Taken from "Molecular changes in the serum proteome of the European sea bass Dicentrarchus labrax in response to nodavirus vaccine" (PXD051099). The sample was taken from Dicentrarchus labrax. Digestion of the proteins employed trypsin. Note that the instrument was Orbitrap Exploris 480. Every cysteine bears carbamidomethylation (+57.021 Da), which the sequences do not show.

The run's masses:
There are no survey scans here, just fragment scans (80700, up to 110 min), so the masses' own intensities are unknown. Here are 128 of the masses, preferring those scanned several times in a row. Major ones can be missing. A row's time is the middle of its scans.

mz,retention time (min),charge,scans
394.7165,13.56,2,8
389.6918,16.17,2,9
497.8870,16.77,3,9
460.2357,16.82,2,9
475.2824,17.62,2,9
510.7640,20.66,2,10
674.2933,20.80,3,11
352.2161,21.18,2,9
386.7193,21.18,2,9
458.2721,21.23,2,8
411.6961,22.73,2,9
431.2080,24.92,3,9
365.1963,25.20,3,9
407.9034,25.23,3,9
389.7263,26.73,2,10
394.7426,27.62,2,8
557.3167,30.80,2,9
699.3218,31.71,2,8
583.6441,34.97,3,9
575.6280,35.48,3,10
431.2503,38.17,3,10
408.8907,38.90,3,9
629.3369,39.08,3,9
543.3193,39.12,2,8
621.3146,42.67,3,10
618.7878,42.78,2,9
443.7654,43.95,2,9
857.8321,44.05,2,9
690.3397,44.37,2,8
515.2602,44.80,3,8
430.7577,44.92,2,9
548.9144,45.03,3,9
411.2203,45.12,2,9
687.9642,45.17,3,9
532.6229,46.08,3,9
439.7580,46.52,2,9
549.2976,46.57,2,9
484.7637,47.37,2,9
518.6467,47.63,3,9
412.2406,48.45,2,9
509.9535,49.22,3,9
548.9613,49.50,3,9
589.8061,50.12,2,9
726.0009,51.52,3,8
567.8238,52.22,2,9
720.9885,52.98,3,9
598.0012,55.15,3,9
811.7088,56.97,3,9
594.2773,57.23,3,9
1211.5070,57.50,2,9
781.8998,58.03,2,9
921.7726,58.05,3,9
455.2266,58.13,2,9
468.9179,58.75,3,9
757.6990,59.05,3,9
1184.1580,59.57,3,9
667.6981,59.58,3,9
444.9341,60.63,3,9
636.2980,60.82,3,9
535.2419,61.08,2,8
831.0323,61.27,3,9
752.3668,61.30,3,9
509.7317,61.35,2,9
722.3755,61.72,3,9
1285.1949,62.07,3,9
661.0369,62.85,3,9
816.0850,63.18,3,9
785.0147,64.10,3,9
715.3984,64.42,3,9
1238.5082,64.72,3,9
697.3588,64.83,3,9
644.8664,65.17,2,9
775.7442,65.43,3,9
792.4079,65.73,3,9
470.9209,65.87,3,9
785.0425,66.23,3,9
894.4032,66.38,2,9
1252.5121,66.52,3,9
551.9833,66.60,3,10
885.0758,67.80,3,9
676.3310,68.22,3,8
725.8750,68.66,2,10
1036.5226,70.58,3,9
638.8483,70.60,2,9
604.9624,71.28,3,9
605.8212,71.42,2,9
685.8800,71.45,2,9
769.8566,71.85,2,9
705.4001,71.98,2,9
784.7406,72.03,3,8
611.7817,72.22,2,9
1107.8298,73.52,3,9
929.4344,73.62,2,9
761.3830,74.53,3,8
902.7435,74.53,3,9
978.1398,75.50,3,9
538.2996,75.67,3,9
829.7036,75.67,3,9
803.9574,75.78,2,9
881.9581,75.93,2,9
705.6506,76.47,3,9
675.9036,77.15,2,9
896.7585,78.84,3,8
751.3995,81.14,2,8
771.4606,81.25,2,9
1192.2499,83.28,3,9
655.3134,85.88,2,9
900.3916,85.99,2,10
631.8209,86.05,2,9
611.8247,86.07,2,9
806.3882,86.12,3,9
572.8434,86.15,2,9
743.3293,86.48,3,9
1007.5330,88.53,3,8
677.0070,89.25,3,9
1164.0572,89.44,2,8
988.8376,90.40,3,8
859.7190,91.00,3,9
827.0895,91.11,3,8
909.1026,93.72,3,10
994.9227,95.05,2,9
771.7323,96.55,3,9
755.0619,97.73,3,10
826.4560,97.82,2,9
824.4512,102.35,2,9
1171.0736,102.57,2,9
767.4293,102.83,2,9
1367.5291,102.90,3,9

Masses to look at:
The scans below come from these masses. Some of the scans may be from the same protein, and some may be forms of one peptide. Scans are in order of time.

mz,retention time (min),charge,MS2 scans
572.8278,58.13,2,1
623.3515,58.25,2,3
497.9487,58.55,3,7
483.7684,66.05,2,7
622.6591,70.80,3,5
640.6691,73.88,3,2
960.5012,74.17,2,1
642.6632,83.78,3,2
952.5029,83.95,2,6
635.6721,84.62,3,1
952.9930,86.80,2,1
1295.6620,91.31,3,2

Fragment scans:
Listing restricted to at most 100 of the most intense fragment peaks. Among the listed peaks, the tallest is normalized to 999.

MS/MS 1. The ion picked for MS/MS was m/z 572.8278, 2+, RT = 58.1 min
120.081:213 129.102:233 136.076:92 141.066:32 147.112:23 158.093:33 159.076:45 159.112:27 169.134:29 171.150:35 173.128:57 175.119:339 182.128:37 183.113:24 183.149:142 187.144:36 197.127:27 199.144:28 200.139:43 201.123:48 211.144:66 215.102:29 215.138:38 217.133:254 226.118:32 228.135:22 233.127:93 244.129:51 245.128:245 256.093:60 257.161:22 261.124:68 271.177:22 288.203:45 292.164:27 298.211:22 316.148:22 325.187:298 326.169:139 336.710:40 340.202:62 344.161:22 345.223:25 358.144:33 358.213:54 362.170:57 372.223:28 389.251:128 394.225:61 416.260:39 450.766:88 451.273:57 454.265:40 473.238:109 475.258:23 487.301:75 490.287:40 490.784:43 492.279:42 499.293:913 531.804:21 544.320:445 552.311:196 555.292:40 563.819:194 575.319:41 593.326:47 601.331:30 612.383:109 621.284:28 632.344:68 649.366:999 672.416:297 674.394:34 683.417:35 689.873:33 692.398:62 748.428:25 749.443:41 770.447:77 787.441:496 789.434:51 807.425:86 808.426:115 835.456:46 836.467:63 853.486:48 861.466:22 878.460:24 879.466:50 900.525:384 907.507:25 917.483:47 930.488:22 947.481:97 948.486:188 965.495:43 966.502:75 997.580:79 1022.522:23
Explained peaks:
- immonium F, 120.081
- y1-NH3, 158.093
- y1, 175.119
- PL-CO internal, 183.149
- PL internal, 211.144
- a2, 217.133
- DK internal, 244.129
- b2, 245.128
- y2-NH3, 257.161
- b5-H2O^2, 292.164
- PLD internal, 326.169
- y7^2, 336.710
- b3-H2O, 340.202
- y3, 345.223
- b3, 358.213
- y8^2, 394.225
- y4, 416.260
- y9^2, 450.766
- PLDK internal, 454.265
- b4, 473.238
- y5, 487.301
- y10-H2O^2, 490.287
- y10-NH3^2, 490.784
- y10^2, 499.293
- y6, 544.320
- p-H2O^2, 563.819
- b5, 601.331
- y7, 672.416
- y8, 787.441
- y9, 900.525
- y10, 997.580
Hits:
1) FPLDKGAAAVR (confident)
From: Pentraxin family member (LOC127373085, A0A8C4HUZ1)

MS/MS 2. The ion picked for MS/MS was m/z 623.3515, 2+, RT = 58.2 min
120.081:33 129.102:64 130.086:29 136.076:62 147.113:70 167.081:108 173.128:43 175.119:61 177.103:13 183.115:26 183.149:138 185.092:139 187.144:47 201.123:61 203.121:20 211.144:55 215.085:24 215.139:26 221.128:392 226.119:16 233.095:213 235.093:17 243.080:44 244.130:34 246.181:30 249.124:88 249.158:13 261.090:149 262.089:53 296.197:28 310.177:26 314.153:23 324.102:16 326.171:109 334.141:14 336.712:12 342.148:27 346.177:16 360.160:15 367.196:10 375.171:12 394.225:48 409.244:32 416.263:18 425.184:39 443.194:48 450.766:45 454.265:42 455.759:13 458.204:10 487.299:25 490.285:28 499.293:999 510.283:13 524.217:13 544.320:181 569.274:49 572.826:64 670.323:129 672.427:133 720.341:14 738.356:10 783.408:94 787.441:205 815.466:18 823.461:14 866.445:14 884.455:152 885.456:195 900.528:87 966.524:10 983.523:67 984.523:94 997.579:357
Against scan 1, the neutral mass is about 101.05 Da heavier. Shared peaks include that scan's y6, y7^2, y8, y8^2, y9, y9^2, y10 and y10^2. Shifted by that mass: that scan's b2 to 346.177 (b3 here).
Explained peaks:
- immonium F, 120.081
- y1, 175.119
- PL-CO internal, 183.149
- PL internal, 211.144
- a2, 221.128
- DK internal, 244.130
- b2, 249.124
- PLD internal, 326.171
- y7^2, 336.712
- b3, 346.177
- y8^2, 394.225
- y4, 416.263
- y9^2, 450.766
- PLDK internal, 454.265
- y5, 487.299
- y10-H2O^2, 490.285
- y10^2, 499.293
- y6, 544.320
- y11^2, 572.826
- y8, 787.441
- b9-NH3, 884.455
- y9, 900.528
- y10, 997.579
Hits:
1) TFPLDKGAAAVR (confident)
From: Pentraxin family member (LOC127373085, A0A8C4HUZ1)

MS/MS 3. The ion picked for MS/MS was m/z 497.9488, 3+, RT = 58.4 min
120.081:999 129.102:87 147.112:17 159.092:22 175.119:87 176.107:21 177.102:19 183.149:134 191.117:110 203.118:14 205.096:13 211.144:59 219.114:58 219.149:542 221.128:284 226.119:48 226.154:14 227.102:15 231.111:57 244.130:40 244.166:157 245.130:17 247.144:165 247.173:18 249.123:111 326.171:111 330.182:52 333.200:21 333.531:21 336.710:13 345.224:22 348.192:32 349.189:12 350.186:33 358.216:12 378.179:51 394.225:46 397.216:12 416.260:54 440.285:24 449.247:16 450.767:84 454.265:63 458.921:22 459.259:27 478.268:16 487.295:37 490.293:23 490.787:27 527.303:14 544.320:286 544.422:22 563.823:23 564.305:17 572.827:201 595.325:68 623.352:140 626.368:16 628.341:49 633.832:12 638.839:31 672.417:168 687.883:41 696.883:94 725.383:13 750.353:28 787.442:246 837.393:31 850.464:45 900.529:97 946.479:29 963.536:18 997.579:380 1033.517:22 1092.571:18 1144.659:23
Relative to scan 2, this peptide measures about 246.14 Da heavier. Shared peaks include scan 2's y6, y7^2, y8, y8^2, y9, y9^2, y10 and y11^2.
Explained peaks:
- immonium F, 120.081
- y1, 175.119
- PL-CO internal, 183.149
- PL internal, 211.144
- a2, 219.149
- FT-CO internal, 221.128
- FT-H2O internal, 231.111
- DK internal, 244.130
- FP internal, 245.130
- b2, 247.144
- FT internal, 249.123
- PLD internal, 326.171
- b3-H2O, 330.182
- y7^2, 336.710
- y3, 345.224
- b3, 348.192
- y8^2, 394.225
- y4, 416.260
- y9^2, 450.767
- PLDK internal, 454.265
- TFPL internal, 459.259
- y5, 487.295
- y10-H2O^2, 490.293
- y6, 544.320
- y11-H2O^2, 563.823
- y11^2, 572.827
- y12^2, 623.352
- y7, 672.417
- y13-H2O^2, 687.883
- y13^2, 696.883
- y8, 787.442
- y9, 900.529
- y10, 997.579
Hits:
1) VFTFPLDKGAAAVR (confident)
From: Pentraxin family member (LOC127373085, A0A8C4HUZ1)

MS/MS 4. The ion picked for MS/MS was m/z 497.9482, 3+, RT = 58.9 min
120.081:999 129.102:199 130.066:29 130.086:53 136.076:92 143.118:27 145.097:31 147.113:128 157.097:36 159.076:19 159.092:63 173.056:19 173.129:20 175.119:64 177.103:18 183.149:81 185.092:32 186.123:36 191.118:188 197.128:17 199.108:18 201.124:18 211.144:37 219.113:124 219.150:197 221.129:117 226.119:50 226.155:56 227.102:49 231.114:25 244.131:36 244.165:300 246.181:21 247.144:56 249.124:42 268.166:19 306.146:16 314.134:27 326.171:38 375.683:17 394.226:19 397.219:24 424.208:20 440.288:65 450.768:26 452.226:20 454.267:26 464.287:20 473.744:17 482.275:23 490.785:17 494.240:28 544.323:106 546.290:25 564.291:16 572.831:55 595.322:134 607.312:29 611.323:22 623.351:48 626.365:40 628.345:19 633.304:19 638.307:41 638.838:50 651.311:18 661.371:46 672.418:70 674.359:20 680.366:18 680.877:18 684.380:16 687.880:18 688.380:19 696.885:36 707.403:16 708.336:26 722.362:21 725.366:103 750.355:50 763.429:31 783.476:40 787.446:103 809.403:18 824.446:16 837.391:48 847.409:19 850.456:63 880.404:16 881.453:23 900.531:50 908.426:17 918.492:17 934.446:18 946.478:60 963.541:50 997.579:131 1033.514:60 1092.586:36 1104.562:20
The same precursor as scan 3. Shared peaks include scan 3's y8, y8^2, y9, y9^2, y10, y11^2, y12^2 and y13^2.
Explained peaks:
- immonium F, 120.081
- y1, 175.119
- a2, 219.150
- b2, 247.144
- PLD internal, 326.171
- y8^2, 394.226
- y9^2, 450.768
- PLDK internal, 454.267
- y10-NH3^2, 490.785
- y6, 544.323
- y11^2, 572.831
- y12^2, 623.351
- y7, 672.418
- y13-H2O^2, 687.880
- y13-NH3^2, 688.380
- y13^2, 696.885
- y8, 787.446
- y9, 900.531
- y10, 997.579
Hits:
1) VFTFPLDKGAAAVR (confident)
From: Pentraxin family member (LOC127373085, A0A8C4HUZ1)

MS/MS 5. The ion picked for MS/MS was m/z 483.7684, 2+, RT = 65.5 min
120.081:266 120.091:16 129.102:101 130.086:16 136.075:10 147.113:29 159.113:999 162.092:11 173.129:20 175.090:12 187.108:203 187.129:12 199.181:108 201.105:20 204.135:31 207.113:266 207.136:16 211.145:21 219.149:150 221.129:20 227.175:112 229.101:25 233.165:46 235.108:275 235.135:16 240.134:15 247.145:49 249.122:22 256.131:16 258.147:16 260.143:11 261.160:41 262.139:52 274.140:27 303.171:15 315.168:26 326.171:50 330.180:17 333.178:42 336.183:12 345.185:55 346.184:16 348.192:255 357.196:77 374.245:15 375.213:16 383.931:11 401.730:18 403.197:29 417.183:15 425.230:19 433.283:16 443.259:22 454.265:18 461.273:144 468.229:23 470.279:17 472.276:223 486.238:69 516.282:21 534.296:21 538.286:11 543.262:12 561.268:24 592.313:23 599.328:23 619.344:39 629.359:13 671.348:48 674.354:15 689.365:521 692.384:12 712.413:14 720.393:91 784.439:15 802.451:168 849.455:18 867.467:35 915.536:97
Relative to scan 4, the neutral mass is about 525.30 Da lighter. Shared peaks include scan 4's b2. Moved by the same mass: that scan's y7 to 147.113 (y1 here), y8 to 262.139 (y2 here), y10 to 472.276 (y4 here).
Explained peaks:
- immonium F, 120.081
- y1-H2O, 129.102
- y1-NH3, 130.086
- y1, 147.113
- a2, 219.149
- b2, 247.145
- y2, 262.139
- PLD internal, 326.171
- b3-H2O, 330.180
- b3, 348.192
- y7-H2O^2, 425.230
- y4-H2O, 454.265
- y4, 472.276
- b5, 592.313
- y5, 619.344
- y6, 720.393
- y7-H2O, 849.455
- y7, 867.467
Hits:
1) VFTFPLDK (confident)
From: Pentraxin family member (LOC127373085, A0A8C4HUZ1)
Probable co-eluting peptide: SVSFIIIPMKEGK/3 at m/z 483.61, with b2 187.108, y2 204.135, b3 274.140, y3 333.178, y4 461.273, b5 534.296, y6 689.365, y7 802.451, y8 915.536

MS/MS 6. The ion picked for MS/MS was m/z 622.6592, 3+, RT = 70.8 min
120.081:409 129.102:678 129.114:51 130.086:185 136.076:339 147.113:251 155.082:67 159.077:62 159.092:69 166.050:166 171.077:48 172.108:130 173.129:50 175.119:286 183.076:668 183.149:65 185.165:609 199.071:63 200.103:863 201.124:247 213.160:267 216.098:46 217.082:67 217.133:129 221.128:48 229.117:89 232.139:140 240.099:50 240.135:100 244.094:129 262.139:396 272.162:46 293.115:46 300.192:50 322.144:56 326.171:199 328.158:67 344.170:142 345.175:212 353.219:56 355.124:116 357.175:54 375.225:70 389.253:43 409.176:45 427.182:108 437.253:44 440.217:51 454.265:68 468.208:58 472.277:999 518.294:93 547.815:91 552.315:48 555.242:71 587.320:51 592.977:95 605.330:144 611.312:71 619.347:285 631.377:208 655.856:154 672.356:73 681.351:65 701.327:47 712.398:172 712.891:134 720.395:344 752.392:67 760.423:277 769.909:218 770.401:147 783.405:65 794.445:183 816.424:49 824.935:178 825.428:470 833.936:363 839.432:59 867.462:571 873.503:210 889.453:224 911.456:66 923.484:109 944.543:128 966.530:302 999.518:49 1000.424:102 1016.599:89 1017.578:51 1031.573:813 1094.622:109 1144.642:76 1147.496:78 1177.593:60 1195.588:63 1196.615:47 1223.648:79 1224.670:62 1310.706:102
Relative to scan 5, this peptide measures about 899.43 Da heavier. The peaks in common include scan 5's y1, y2, y4, y5, y6 and y7.
Explained peaks:
- immonium F, 120.081
- y1-H2O, 129.102
- y1-NH3, 130.086
- y1, 147.113
- a2, 172.108
- LS-CO internal, 173.129
- b2-NH3, 183.076
- SE-H2O internal, 199.071
- b2, 200.103
- LS internal, 201.124
- QD-CO internal, 216.098
- SE internal, 217.082
- DL internal, 229.117
- QD internal, 244.094
- y2, 262.139
- PLD internal, 326.171
- b3, 328.158
- SEK internal, 345.175
- QDL internal, 357.175
- y3, 375.225
- y4-H2O, 454.265
- y4, 472.277
- y9^2, 547.815
- y5, 619.347
- y11^2, 655.856
- y12^2, 712.398
- y6, 720.395
- y13^2, 769.909
- y14-H2O^2, 824.935
- y14-NH3^2, 825.428
- y14^2, 833.936
- y7, 867.462
- y15-NH3^2, 889.453
- y8, 966.530
- b9, 999.518
- y9, 1094.622
- y10, 1223.648
- y11, 1310.706
Hits:
1) AQQDLSEKVFTFPLDK (confident)
From: Pentraxin family member (LOC127373085, A0A8C4HUZ1)

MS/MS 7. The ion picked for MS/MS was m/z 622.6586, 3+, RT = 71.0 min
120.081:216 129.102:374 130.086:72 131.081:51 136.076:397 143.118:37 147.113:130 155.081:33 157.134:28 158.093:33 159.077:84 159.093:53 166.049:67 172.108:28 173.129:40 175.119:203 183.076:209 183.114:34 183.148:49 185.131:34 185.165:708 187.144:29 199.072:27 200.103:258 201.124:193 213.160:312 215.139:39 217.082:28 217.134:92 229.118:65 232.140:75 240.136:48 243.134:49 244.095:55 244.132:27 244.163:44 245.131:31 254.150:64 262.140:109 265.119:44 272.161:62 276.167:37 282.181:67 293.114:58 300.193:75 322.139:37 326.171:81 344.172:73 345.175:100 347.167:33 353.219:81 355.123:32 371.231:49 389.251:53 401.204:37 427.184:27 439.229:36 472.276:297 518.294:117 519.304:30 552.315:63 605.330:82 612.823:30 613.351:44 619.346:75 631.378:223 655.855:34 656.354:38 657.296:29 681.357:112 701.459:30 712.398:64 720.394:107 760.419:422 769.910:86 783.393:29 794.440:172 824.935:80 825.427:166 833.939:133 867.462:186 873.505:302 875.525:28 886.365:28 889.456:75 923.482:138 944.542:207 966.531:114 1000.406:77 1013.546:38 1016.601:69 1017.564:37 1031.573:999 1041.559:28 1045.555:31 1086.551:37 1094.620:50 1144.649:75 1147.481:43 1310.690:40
Same precursor as scan 6 and at about the same time. Recurring here: scan 6's y7, y8, y9, y11, y11^2, y12^2, y13^2 and y14^2.
Explained peaks:
- immonium F, 120.081
- y1-H2O, 129.102
- y1-NH3, 130.086
- y1, 147.113
- a2, 172.108
- b2-NH3, 183.076
- b2, 200.103
- y2-H2O, 244.132
- y2, 262.140
- PLD internal, 326.171
- SEK internal, 345.175
- y4, 472.276
- y5, 619.346
- y11^2, 655.855
- y11^2 isotope, 656.354
- y12^2, 712.398
- y6, 720.394
- y13^2, 769.910
- y14-H2O^2, 824.935
- y14-NH3^2, 825.427
- y14^2, 833.939
- y7, 867.462
- y15-NH3^2, 889.456
- y8, 966.531
- y9, 1094.620
- y11, 1310.690
Hits:
1) AQQDLSEKVFTFPLDK (confident)
From: Pentraxin family member (LOC127373085, A0A8C4HUZ1)

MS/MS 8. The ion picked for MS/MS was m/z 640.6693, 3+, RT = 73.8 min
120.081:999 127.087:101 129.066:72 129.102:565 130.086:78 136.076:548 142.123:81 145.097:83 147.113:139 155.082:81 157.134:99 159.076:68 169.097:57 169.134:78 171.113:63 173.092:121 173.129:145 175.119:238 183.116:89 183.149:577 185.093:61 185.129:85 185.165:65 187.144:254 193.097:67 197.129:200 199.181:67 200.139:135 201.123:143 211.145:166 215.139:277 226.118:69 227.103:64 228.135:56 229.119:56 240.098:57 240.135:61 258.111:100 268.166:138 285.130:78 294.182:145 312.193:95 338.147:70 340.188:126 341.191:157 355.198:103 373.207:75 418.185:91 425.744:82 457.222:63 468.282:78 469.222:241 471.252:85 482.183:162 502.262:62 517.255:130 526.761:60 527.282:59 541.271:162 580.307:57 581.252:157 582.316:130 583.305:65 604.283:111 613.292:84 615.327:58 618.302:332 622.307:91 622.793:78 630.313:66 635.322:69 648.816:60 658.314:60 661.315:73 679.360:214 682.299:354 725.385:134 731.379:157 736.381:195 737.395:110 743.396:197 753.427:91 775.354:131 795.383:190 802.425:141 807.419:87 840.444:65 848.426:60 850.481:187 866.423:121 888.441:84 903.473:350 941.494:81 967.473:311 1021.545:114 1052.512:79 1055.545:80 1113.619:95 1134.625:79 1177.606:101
Explained peaks:
- y1, 175.119
- a2, 187.144
- b2-H2O, 197.129
- b2, 215.139
- b3-H2O, 268.166
- PIT-H2O internal, 294.182
- PIT internal, 312.193
- b4-H2O, 355.198
- b4, 373.207
- y3-CH4SO, 418.185
- b5-H2O, 468.282
- y3, 482.183
- y4-CH4SO, 517.255
- y10-H2O^2, 580.307
- y4, 581.252
- b6, 615.327
- y5-CH4SO, 618.302
- y5, 682.299
- b7-H2O, 725.385
- b7, 743.396
- y6, 795.383
- y7-CH4SO, 802.425
- b8, 840.444
- y7, 866.423
- y8-CH4SO, 903.473
- y8, 967.473
- y10, 1177.606
Hits:
1) LTASIEQPITALTVCM[+15.9949]R (confident)
From: Pentraxin family member (LOC127373085, A0A8C4HUZ1)

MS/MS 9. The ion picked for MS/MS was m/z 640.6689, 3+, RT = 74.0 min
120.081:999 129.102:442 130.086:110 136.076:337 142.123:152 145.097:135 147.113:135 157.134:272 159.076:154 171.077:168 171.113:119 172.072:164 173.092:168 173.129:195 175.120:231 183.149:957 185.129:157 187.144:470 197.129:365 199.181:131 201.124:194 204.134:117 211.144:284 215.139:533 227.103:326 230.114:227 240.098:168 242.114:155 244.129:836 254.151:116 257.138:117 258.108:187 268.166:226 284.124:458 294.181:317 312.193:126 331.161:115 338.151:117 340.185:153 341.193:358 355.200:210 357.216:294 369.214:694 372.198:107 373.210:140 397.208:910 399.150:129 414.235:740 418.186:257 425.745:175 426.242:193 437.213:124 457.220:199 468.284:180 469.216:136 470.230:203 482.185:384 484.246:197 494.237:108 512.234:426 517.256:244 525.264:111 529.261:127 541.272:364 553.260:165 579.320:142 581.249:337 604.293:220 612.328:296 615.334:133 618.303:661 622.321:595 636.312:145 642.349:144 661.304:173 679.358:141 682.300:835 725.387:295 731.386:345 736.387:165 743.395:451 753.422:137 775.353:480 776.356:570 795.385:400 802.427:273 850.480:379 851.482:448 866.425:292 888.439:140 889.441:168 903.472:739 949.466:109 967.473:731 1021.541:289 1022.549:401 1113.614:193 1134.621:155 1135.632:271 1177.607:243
The same precursor as scan 8 and at about the same time. Recurring here: that scan's y1, y3, y4, y5, y6, y7, y8 and y10.
Explained peaks:
- y1, 175.120
- a2, 187.144
- b2-H2O, 197.129
- b2, 215.139
- b3-H2O, 268.166
- PIT-H2O internal, 294.181
- PIT internal, 312.193
- b4-H2O, 355.200
- b4, 373.210
- y3-CH4SO, 418.186
- b5-H2O, 468.284
- y3, 482.185
- y8^2, 484.246
- y4-CH4SO, 517.256
- y4, 581.249
- b6, 615.334
- y5-CH4SO, 618.303
- y5, 682.300
- b7-H2O, 725.387
- y6-CH4SO, 731.386
- b7, 743.395
- y6, 795.385
- y7-CH4SO, 802.427
- y7, 866.425
- y8-CH4SO, 903.472
- y8-H2O, 949.466
- y8, 967.473
- y10-CH4SO, 1113.614
- y10, 1177.607
Hits:
1) LTASIEQPITALTVCM[+15.9949]R (confident)
From: Pentraxin family member (LOC127373085, A0A8C4HUZ1)

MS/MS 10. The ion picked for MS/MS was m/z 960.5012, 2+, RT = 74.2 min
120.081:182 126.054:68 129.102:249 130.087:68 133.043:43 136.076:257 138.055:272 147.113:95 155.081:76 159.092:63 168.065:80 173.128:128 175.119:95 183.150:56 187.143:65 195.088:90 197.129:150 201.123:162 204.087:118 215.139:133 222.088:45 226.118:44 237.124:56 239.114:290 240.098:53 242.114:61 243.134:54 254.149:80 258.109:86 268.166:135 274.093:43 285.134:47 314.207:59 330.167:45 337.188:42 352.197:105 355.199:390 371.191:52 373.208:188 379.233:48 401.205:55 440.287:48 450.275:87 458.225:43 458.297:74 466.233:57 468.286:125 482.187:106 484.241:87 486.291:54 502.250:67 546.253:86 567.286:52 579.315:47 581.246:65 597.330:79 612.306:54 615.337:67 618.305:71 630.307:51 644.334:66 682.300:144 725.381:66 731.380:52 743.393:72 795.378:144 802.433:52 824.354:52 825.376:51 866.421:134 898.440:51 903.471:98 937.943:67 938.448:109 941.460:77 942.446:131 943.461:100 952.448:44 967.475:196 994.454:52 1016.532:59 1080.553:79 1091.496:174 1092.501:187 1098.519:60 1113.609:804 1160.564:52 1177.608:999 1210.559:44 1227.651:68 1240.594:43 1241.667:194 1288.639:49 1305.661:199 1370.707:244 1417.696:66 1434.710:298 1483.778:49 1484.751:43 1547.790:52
Same neutral mass as scan 8, at another charge and at about the same time. Recurring here: that scan's y1, y3, y4, y5, y6, y7, y8 and y10.
Explained peaks:
- immonium C(cam), 133.043
- y1, 175.119
- a2, 187.143
- b2-H2O, 197.129
- b2, 215.139
- b3-H2O, 268.166
- LTV internal, 314.207
- SIE internal, 330.167
- b4-H2O, 355.199
- IEQ internal, 371.191
- b4, 373.208
- ASIE internal, 401.205
- SIEQ internal, 458.225
- a5, 458.297
- b5-H2O, 468.286
- y3, 482.187
- y8^2, 484.241
- b5, 486.291
- y4, 581.246
- b6-H2O, 597.330
- b6, 615.337
- y5-CH4SO, 618.305
- y11-H2O^2, 644.334
- y5, 682.300
- b7-H2O, 725.381
- b7, 743.393
- y6, 795.378
- y7, 866.421
- y8-CH4SO, 903.471
- y8, 967.475
- y9, 1080.553
- y10-CH4SO, 1113.609
- y10, 1177.608
- y11-CH4SO, 1241.667
- y11-NH3, 1288.639
- y11, 1305.661
- y12-CH4SO, 1370.707
- y12-NH3, 1417.696
- y12, 1434.710
- y13, 1547.790
Hits:
1) LTASIEQPITALTVCM[+15.9949]R (confident)
From: Pentraxin family member (LOC127373085, A0A8C4HUZ1)

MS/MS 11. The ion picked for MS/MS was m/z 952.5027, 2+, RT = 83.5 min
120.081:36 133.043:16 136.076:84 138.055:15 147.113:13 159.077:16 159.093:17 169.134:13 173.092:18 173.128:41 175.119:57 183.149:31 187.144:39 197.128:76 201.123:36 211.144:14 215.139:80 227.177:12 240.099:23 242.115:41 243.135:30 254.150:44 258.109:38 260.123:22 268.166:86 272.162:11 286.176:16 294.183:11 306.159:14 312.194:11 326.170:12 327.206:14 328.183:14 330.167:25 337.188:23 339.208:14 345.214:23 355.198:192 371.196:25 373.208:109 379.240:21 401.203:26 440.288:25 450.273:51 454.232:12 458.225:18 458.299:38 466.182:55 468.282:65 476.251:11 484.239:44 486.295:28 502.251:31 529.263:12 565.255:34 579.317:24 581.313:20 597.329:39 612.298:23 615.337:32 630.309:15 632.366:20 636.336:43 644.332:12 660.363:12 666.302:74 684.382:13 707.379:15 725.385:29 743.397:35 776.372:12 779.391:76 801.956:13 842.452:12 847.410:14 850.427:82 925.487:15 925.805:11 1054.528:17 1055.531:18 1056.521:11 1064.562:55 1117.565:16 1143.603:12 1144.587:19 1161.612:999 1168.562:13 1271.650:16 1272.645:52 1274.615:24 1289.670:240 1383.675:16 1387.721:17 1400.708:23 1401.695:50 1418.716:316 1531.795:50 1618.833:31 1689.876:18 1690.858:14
Relative to scan 9, the neutral mass is about 15.99 Da lighter. The peaks in common include scan 9's b2, b4, b6, b7 and y1. Moved by the same mass: that scan's y4 to 565.255, y5 to 666.302, y6 to 779.391, y7 to 850.427, y10 to 1161.612.
Explained peaks:
- immonium C(cam), 133.043
- AS internal, 159.077
- TA internal, 173.092
- SI-CO internal, 173.128
- y1, 175.119
- PI-CO internal, 183.149
- a2, 187.144
- b2-H2O, 197.128
- SI internal, 201.123
- PI internal, 211.144
- b2, 215.139
- EQ-H2O internal, 240.099
- TAS-H2O internal, 242.115
- IE internal, 243.135
- ASI-H2O internal, 254.150
- EQ internal, 258.109
- TAS internal, 260.123
- b3-H2O, 268.166
- ASI internal, 272.162
- b3, 286.176
- PIT-H2O internal, 294.183
- y2, 306.159
- PIT internal, 312.194
- SIE internal, 330.167
- a4, 345.214
- b4-H2O, 355.198
- b4, 373.208
- ASIE internal, 401.203
- SIEQ internal, 458.225
- a5, 458.299
- b5-H2O, 468.282
- b5, 486.295
- y4, 565.255
- y10^2, 581.313
- b6-H2O, 597.329
- b6, 615.337
- y11-H2O^2, 636.336
- y5, 666.302
- b7-H2O, 725.385
- b7, 743.397
- y6, 779.391
- y7, 850.427
- y9, 1064.562
- y10-H2O, 1143.603
- y10-NH3, 1144.587
- y10, 1161.612
- y11-H2O, 1271.650
- y11-NH3, 1272.645
- y11, 1289.670
- y12-H2O, 1400.708
- y12-NH3, 1401.695
- y12, 1418.716
- y13, 1531.795
- y14, 1618.833
- y15, 1689.876
Hits:
1) LTASIEQPITALTVCMR (confident)
From: Pentraxin family member (LOC127373085, A0A8C4HUZ1)

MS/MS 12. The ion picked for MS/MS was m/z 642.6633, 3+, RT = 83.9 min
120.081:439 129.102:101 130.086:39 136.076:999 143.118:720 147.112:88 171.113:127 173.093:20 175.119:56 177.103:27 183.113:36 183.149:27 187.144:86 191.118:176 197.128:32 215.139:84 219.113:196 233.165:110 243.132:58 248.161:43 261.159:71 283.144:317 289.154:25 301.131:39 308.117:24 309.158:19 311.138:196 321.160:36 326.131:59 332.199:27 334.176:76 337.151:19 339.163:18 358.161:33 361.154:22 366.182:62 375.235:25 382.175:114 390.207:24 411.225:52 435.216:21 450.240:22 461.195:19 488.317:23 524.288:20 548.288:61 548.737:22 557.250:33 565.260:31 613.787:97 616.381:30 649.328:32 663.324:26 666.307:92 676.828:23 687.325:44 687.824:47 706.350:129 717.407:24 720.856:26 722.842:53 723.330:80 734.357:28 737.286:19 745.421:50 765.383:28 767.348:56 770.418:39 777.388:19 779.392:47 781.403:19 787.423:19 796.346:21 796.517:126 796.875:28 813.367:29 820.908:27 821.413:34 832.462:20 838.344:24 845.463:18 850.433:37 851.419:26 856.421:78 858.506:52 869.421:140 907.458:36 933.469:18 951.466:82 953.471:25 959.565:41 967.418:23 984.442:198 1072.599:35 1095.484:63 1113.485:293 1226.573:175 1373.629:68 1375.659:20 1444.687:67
Explained peaks:
- y1, 175.119
- a2, 187.144
- b2-H2O, 197.128
- b2, 215.139
- y6^2, 390.207
- y4, 565.260
- y5, 666.307
- y12^2, 720.856
- b7, 765.383
- y13^2, 777.388
- y6, 779.392
- y14^2, 820.908
- y14^2 isotope, 821.413
- y7, 850.433
- y15^2, 856.421
- y8-H2O, 933.469
- y8, 951.466
Hits:
1) LTASIEQPITALTVCMR and a sodium ion in place of a proton (+21.982 Da), position not fixed by the fragments (tentative)
From: Pentraxin family member (LOC127373085, A0A8C4HUZ1), if the peptide is right

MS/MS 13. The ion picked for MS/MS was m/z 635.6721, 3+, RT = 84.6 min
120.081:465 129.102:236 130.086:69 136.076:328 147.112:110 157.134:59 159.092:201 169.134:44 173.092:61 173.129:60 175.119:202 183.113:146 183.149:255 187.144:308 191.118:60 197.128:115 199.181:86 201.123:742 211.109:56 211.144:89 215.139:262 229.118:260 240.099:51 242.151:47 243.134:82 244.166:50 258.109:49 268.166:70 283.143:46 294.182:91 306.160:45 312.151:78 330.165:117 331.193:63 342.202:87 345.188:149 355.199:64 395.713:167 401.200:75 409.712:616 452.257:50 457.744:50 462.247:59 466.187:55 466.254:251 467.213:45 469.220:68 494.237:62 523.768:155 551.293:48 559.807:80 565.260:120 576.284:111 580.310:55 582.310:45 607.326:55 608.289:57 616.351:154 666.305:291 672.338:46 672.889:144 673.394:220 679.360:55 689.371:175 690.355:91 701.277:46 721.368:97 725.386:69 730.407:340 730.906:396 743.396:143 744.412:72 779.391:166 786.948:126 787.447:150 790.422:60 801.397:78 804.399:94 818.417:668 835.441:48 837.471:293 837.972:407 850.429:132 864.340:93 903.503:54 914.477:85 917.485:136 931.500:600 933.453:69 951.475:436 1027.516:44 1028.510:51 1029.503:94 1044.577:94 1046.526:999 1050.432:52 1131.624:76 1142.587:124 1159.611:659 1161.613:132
Explained peaks:
- y1, 175.119
- a2, 187.144
- b2-H2O, 197.128
- b2, 215.139
- b3-H2O, 268.166
- y2, 306.160
- b4-H2O, 355.199
- y3, 466.187
- y4, 565.260
- y5, 666.305
- b7-H2O, 725.386
- b7, 743.396
- y6, 779.391
- y7, 850.429
- y8, 951.475
- y10, 1161.613
Hits:
1) LTASIEQPITALTVCMR as its M+1 isotope (confident)
From: Pentraxin family member (LOC127373085, A0A8C4HUZ1)

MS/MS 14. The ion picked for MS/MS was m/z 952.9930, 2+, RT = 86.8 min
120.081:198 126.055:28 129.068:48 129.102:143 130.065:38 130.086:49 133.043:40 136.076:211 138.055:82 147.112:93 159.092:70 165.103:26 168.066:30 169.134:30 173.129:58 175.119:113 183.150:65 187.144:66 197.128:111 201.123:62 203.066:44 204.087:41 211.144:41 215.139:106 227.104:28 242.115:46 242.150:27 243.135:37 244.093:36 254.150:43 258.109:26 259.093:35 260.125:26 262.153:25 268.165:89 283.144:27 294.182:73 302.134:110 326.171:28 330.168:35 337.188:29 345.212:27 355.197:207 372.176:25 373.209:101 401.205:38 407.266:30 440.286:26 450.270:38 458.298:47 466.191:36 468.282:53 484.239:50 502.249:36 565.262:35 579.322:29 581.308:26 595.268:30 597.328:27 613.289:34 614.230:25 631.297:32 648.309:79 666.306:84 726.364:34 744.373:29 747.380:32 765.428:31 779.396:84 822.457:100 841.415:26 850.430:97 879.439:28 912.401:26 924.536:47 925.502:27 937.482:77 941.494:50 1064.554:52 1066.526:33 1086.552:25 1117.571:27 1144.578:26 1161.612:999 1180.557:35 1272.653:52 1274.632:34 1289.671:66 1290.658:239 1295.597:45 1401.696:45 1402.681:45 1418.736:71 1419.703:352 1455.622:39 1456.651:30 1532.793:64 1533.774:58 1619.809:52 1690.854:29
Relative to scan 11, the neutral mass is about 0.98 Da heavier. Shared peaks include scan 11's y1, y4, y5, y6, y7, y9, y10 and y10^2. Moved by the same mass: that scan's b7 to 744.373, y11 to 1290.658, y12 to 1419.703, y13 to 1532.793, y14 to 1619.809.
Explained peaks:
- immonium C(cam), 133.043
- SI-CO internal, 173.129
- y1, 175.119
- PI-CO internal, 183.150
- a2, 187.144
- b2-H2O, 197.128
- SI internal, 201.123
- PI internal, 211.144
- b2, 215.139
- Q[+0.9840]P internal, 227.104
- TAS-H2O internal, 242.115
- IE internal, 243.135
- EQ[+0.9840] internal, 259.093
- TAS internal, 260.125
- b3-H2O, 268.165
- SIE internal, 330.168
- a4, 345.212
- b4-H2O, 355.197
- IEQ[+0.9840] internal, 372.176
- b4, 373.209
- ASIE internal, 401.205
- y3, 466.191
- b5-H2O, 468.282
- y4, 565.262
- y10^2, 581.308
- b6-H2O, 597.328
- y5, 666.306
- b7-H2O, 726.364
- b7, 744.373
- y6, 779.396
- y7, 850.430
- b9-NH3, 937.482
- y9, 1064.554
- y10-NH3, 1144.578
- y10, 1161.612
- y11-H2O, 1272.653
- y11, 1290.658
- y12-H2O, 1401.696
- y12-NH3, 1402.681
- y12, 1419.703
- y13, 1532.793
- y14, 1619.809
- y15, 1690.854
Hits:
1) LTASIEQ[+0.9840]PITALTVCMR (confident)
From: Pentraxin family member (LOC127373085, A0A8C4HUZ1)

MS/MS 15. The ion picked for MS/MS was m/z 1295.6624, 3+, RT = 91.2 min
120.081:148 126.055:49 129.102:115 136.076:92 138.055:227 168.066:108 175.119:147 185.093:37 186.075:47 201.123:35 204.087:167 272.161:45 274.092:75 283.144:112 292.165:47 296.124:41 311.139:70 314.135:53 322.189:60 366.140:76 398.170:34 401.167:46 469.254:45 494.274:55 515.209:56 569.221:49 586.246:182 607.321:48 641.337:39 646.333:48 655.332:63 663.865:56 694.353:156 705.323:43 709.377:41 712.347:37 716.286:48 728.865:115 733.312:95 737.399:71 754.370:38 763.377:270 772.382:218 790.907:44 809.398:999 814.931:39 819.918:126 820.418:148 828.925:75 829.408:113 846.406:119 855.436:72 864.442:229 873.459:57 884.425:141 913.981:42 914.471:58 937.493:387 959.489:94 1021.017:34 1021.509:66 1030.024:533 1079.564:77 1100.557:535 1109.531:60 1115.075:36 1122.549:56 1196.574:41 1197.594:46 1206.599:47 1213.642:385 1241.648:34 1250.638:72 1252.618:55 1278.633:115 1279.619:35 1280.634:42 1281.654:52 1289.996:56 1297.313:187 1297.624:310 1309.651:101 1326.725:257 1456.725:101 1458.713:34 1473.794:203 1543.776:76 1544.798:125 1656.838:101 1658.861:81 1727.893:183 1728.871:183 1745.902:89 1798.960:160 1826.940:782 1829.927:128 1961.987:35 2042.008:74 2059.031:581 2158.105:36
Explained peaks:
- immonium F, 120.081
- immonium Y, 136.076
- y1, 175.119
- PS internal, 185.093
- SL internal, 201.123
- SLA internal, 272.161
- a2, 283.144
- YK internal, 292.165
- PSE-H2O internal, 296.124
- b2, 311.139
- PSE internal, 314.135
- b3, 398.170
- PSES internal, 401.167
- y8^2, 469.254
- y4, 494.274
- PSESN internal, 515.209
- PSESNA internal, 586.246
- y10^2, 607.321
- b11-H2O^2, 646.333
- b11^2, 655.332
- y11^2, 663.865
- y6, 712.347
- b12^2, 728.865
- y12^2, 737.399
- b13-H2O^2, 763.377
- b13^2, 772.382
- y7, 809.398
- b14-H2O^2, 819.918
- b14-NH3^2, 820.418
- b14^2, 828.925
- b15-H2O^2, 855.436
- b15^2, 864.442
- y15^2, 873.459
- b7, 884.425
- b16^2, 913.981
- y8, 937.493
- y18-H2O^2, 1021.017
- y18-NH3^2, 1021.509
- y18^2, 1030.024
- y19^2, 1079.564
- y9, 1100.557
- b9, 1109.531
- y20^2, 1115.075
- b10, 1196.574
- b22-H2O^2, 1197.594
- b22^2, 1206.599
- y10, 1213.642
- a11, 1281.654
- p-NH3^3, 1289.996
- b11, 1309.651
- y11, 1326.725
- b12, 1456.725
- y12, 1473.794
- b14, 1656.838
- y14, 1658.861
- b15, 1727.893
- y15-NH3, 1728.871
- y15, 1745.902
- a16, 1798.960
- b16, 1826.940
- y17, 1961.987
- y18-NH3, 2042.008
- y18, 2059.031
- y19, 2158.105
Hits:
1) FYSTQTRPQSLFSLAVPSESNAFLLYKPSMGVYR (confident)
From: Pentraxin family member (LOC127373085, A0A8C4HUZ1)

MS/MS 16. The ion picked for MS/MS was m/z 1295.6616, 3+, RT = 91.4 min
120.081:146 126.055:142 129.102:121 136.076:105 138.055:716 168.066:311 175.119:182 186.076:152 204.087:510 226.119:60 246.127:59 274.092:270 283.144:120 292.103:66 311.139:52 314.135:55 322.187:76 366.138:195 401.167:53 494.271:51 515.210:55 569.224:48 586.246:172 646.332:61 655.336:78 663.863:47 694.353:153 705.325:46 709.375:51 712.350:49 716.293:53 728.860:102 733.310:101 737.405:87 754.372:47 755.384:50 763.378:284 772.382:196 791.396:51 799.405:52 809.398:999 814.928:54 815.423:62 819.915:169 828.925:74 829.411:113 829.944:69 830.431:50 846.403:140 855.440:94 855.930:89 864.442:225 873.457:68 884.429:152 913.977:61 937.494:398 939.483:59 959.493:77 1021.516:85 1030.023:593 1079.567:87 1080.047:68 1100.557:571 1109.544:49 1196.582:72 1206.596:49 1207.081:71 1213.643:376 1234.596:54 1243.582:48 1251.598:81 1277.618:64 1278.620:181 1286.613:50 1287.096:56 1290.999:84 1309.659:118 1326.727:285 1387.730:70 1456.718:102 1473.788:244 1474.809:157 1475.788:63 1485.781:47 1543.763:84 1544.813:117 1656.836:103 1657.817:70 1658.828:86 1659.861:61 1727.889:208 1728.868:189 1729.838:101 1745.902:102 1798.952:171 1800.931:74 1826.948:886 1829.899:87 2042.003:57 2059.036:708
Same precursor as scan 15 and at about the same time. The peaks in common include scan 15's y11^2, y12, y12^2, y15, y15^2, y18, y18^2 and y19^2.
Explained peaks:
- immonium F, 120.081
- immonium Y, 136.076
- y1, 175.119
- PQ internal, 226.119
- a2, 283.144
- b2, 311.139
- PSE internal, 314.135
- PSES internal, 401.167
- y4, 494.271
- PSESN internal, 515.210
- PSESNA internal, 586.246
- b11-H2O^2, 646.332
- b11^2, 655.336
- y11^2, 663.863
- y6, 712.350
- b12^2, 728.860
- y12^2, 737.405
- b13-H2O^2, 763.378
- b13^2, 772.382
- y7-H2O, 791.396
- y7, 809.398
- b14-H2O^2, 819.915
- b14^2, 828.925
- y14^2, 829.944
- b15-H2O^2, 855.440
- b15-NH3^2, 855.930
- b15^2, 864.442
- y15^2, 873.457
- b7, 884.429
- b16^2, 913.977
- y8, 937.494
- y18-NH3^2, 1021.516
- y18^2, 1030.023
- y19^2, 1079.567
- y9, 1100.557
- b9, 1109.544
- b10, 1196.582
- b22^2, 1206.596
- y10, 1213.643
- b11, 1309.659
- y11, 1326.727
- b12, 1456.718
- y12, 1473.788
- b13, 1543.763
- y13, 1544.813
- b14, 1656.836
- b15, 1727.889
- y15-NH3, 1728.868
- y15, 1745.902
- a16, 1798.952
- b16, 1826.948
- y18-NH3, 2042.003
- y18, 2059.036
Hits:
1) FYSTQTRPQSLFSLAVPSESNAFLLYKPSMGVYR (confident)
From: Pentraxin family member (LOC127373085, A0A8C4HUZ1)

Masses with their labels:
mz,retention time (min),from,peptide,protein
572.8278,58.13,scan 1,FPLDKGAAAVR,Pentraxin family member (A0A8C4HUZ1)
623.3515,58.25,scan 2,TFPLDKGAAAVR,Pentraxin family member (A0A8C4HUZ1)
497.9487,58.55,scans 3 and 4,VFTFPLDKGAAAVR,Pentraxin family member (A0A8C4HUZ1)
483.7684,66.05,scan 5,VFTFPLDK,Pentraxin family member (A0A8C4HUZ1)
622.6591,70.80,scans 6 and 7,AQQDLSEKVFTFPLDK,Pentraxin family member (A0A8C4HUZ1)
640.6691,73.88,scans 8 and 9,LTASIEQPITALTVCM[+15.9949]R,Pentraxin family member (A0A8C4HUZ1)
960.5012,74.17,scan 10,LTASIEQPITALTVCM[+15.9949]R,Pentraxin family member (A0A8C4HUZ1)
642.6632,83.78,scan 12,LTASIEQPITALTVCMR + a sodium ion in place of a proton (+21.982 Da) (site open) (only a guess),"Pentraxin family member (A0A8C4HUZ1), if the peptide is right"
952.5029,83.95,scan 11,LTASIEQPITALTVCMR,Pentraxin family member (A0A8C4HUZ1)
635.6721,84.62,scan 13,LTASIEQPITALTVCMR as its M+1 isotope,Pentraxin family member (A0A8C4HUZ1)
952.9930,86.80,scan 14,LTASIEQ[+0.9840]PITALTVCMR,Pentraxin family member (A0A8C4HUZ1)
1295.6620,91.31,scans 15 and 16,FYSTQTRPQSLFSLAVPSESNAFLLYKPSMGVYR,Pentraxin family member (A0A8C4HUZ1)

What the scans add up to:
- Scans 1, 2, 3, 4, 5, 6, 7, 8, 9, 10, 11, 13, 14, 15 and 16: 7 peptides of Pentraxin family member (LOC127373085, A0A8C4HUZ1). These scans cover residues 17-89 of its 228 residues. Scan 12 may belong here too.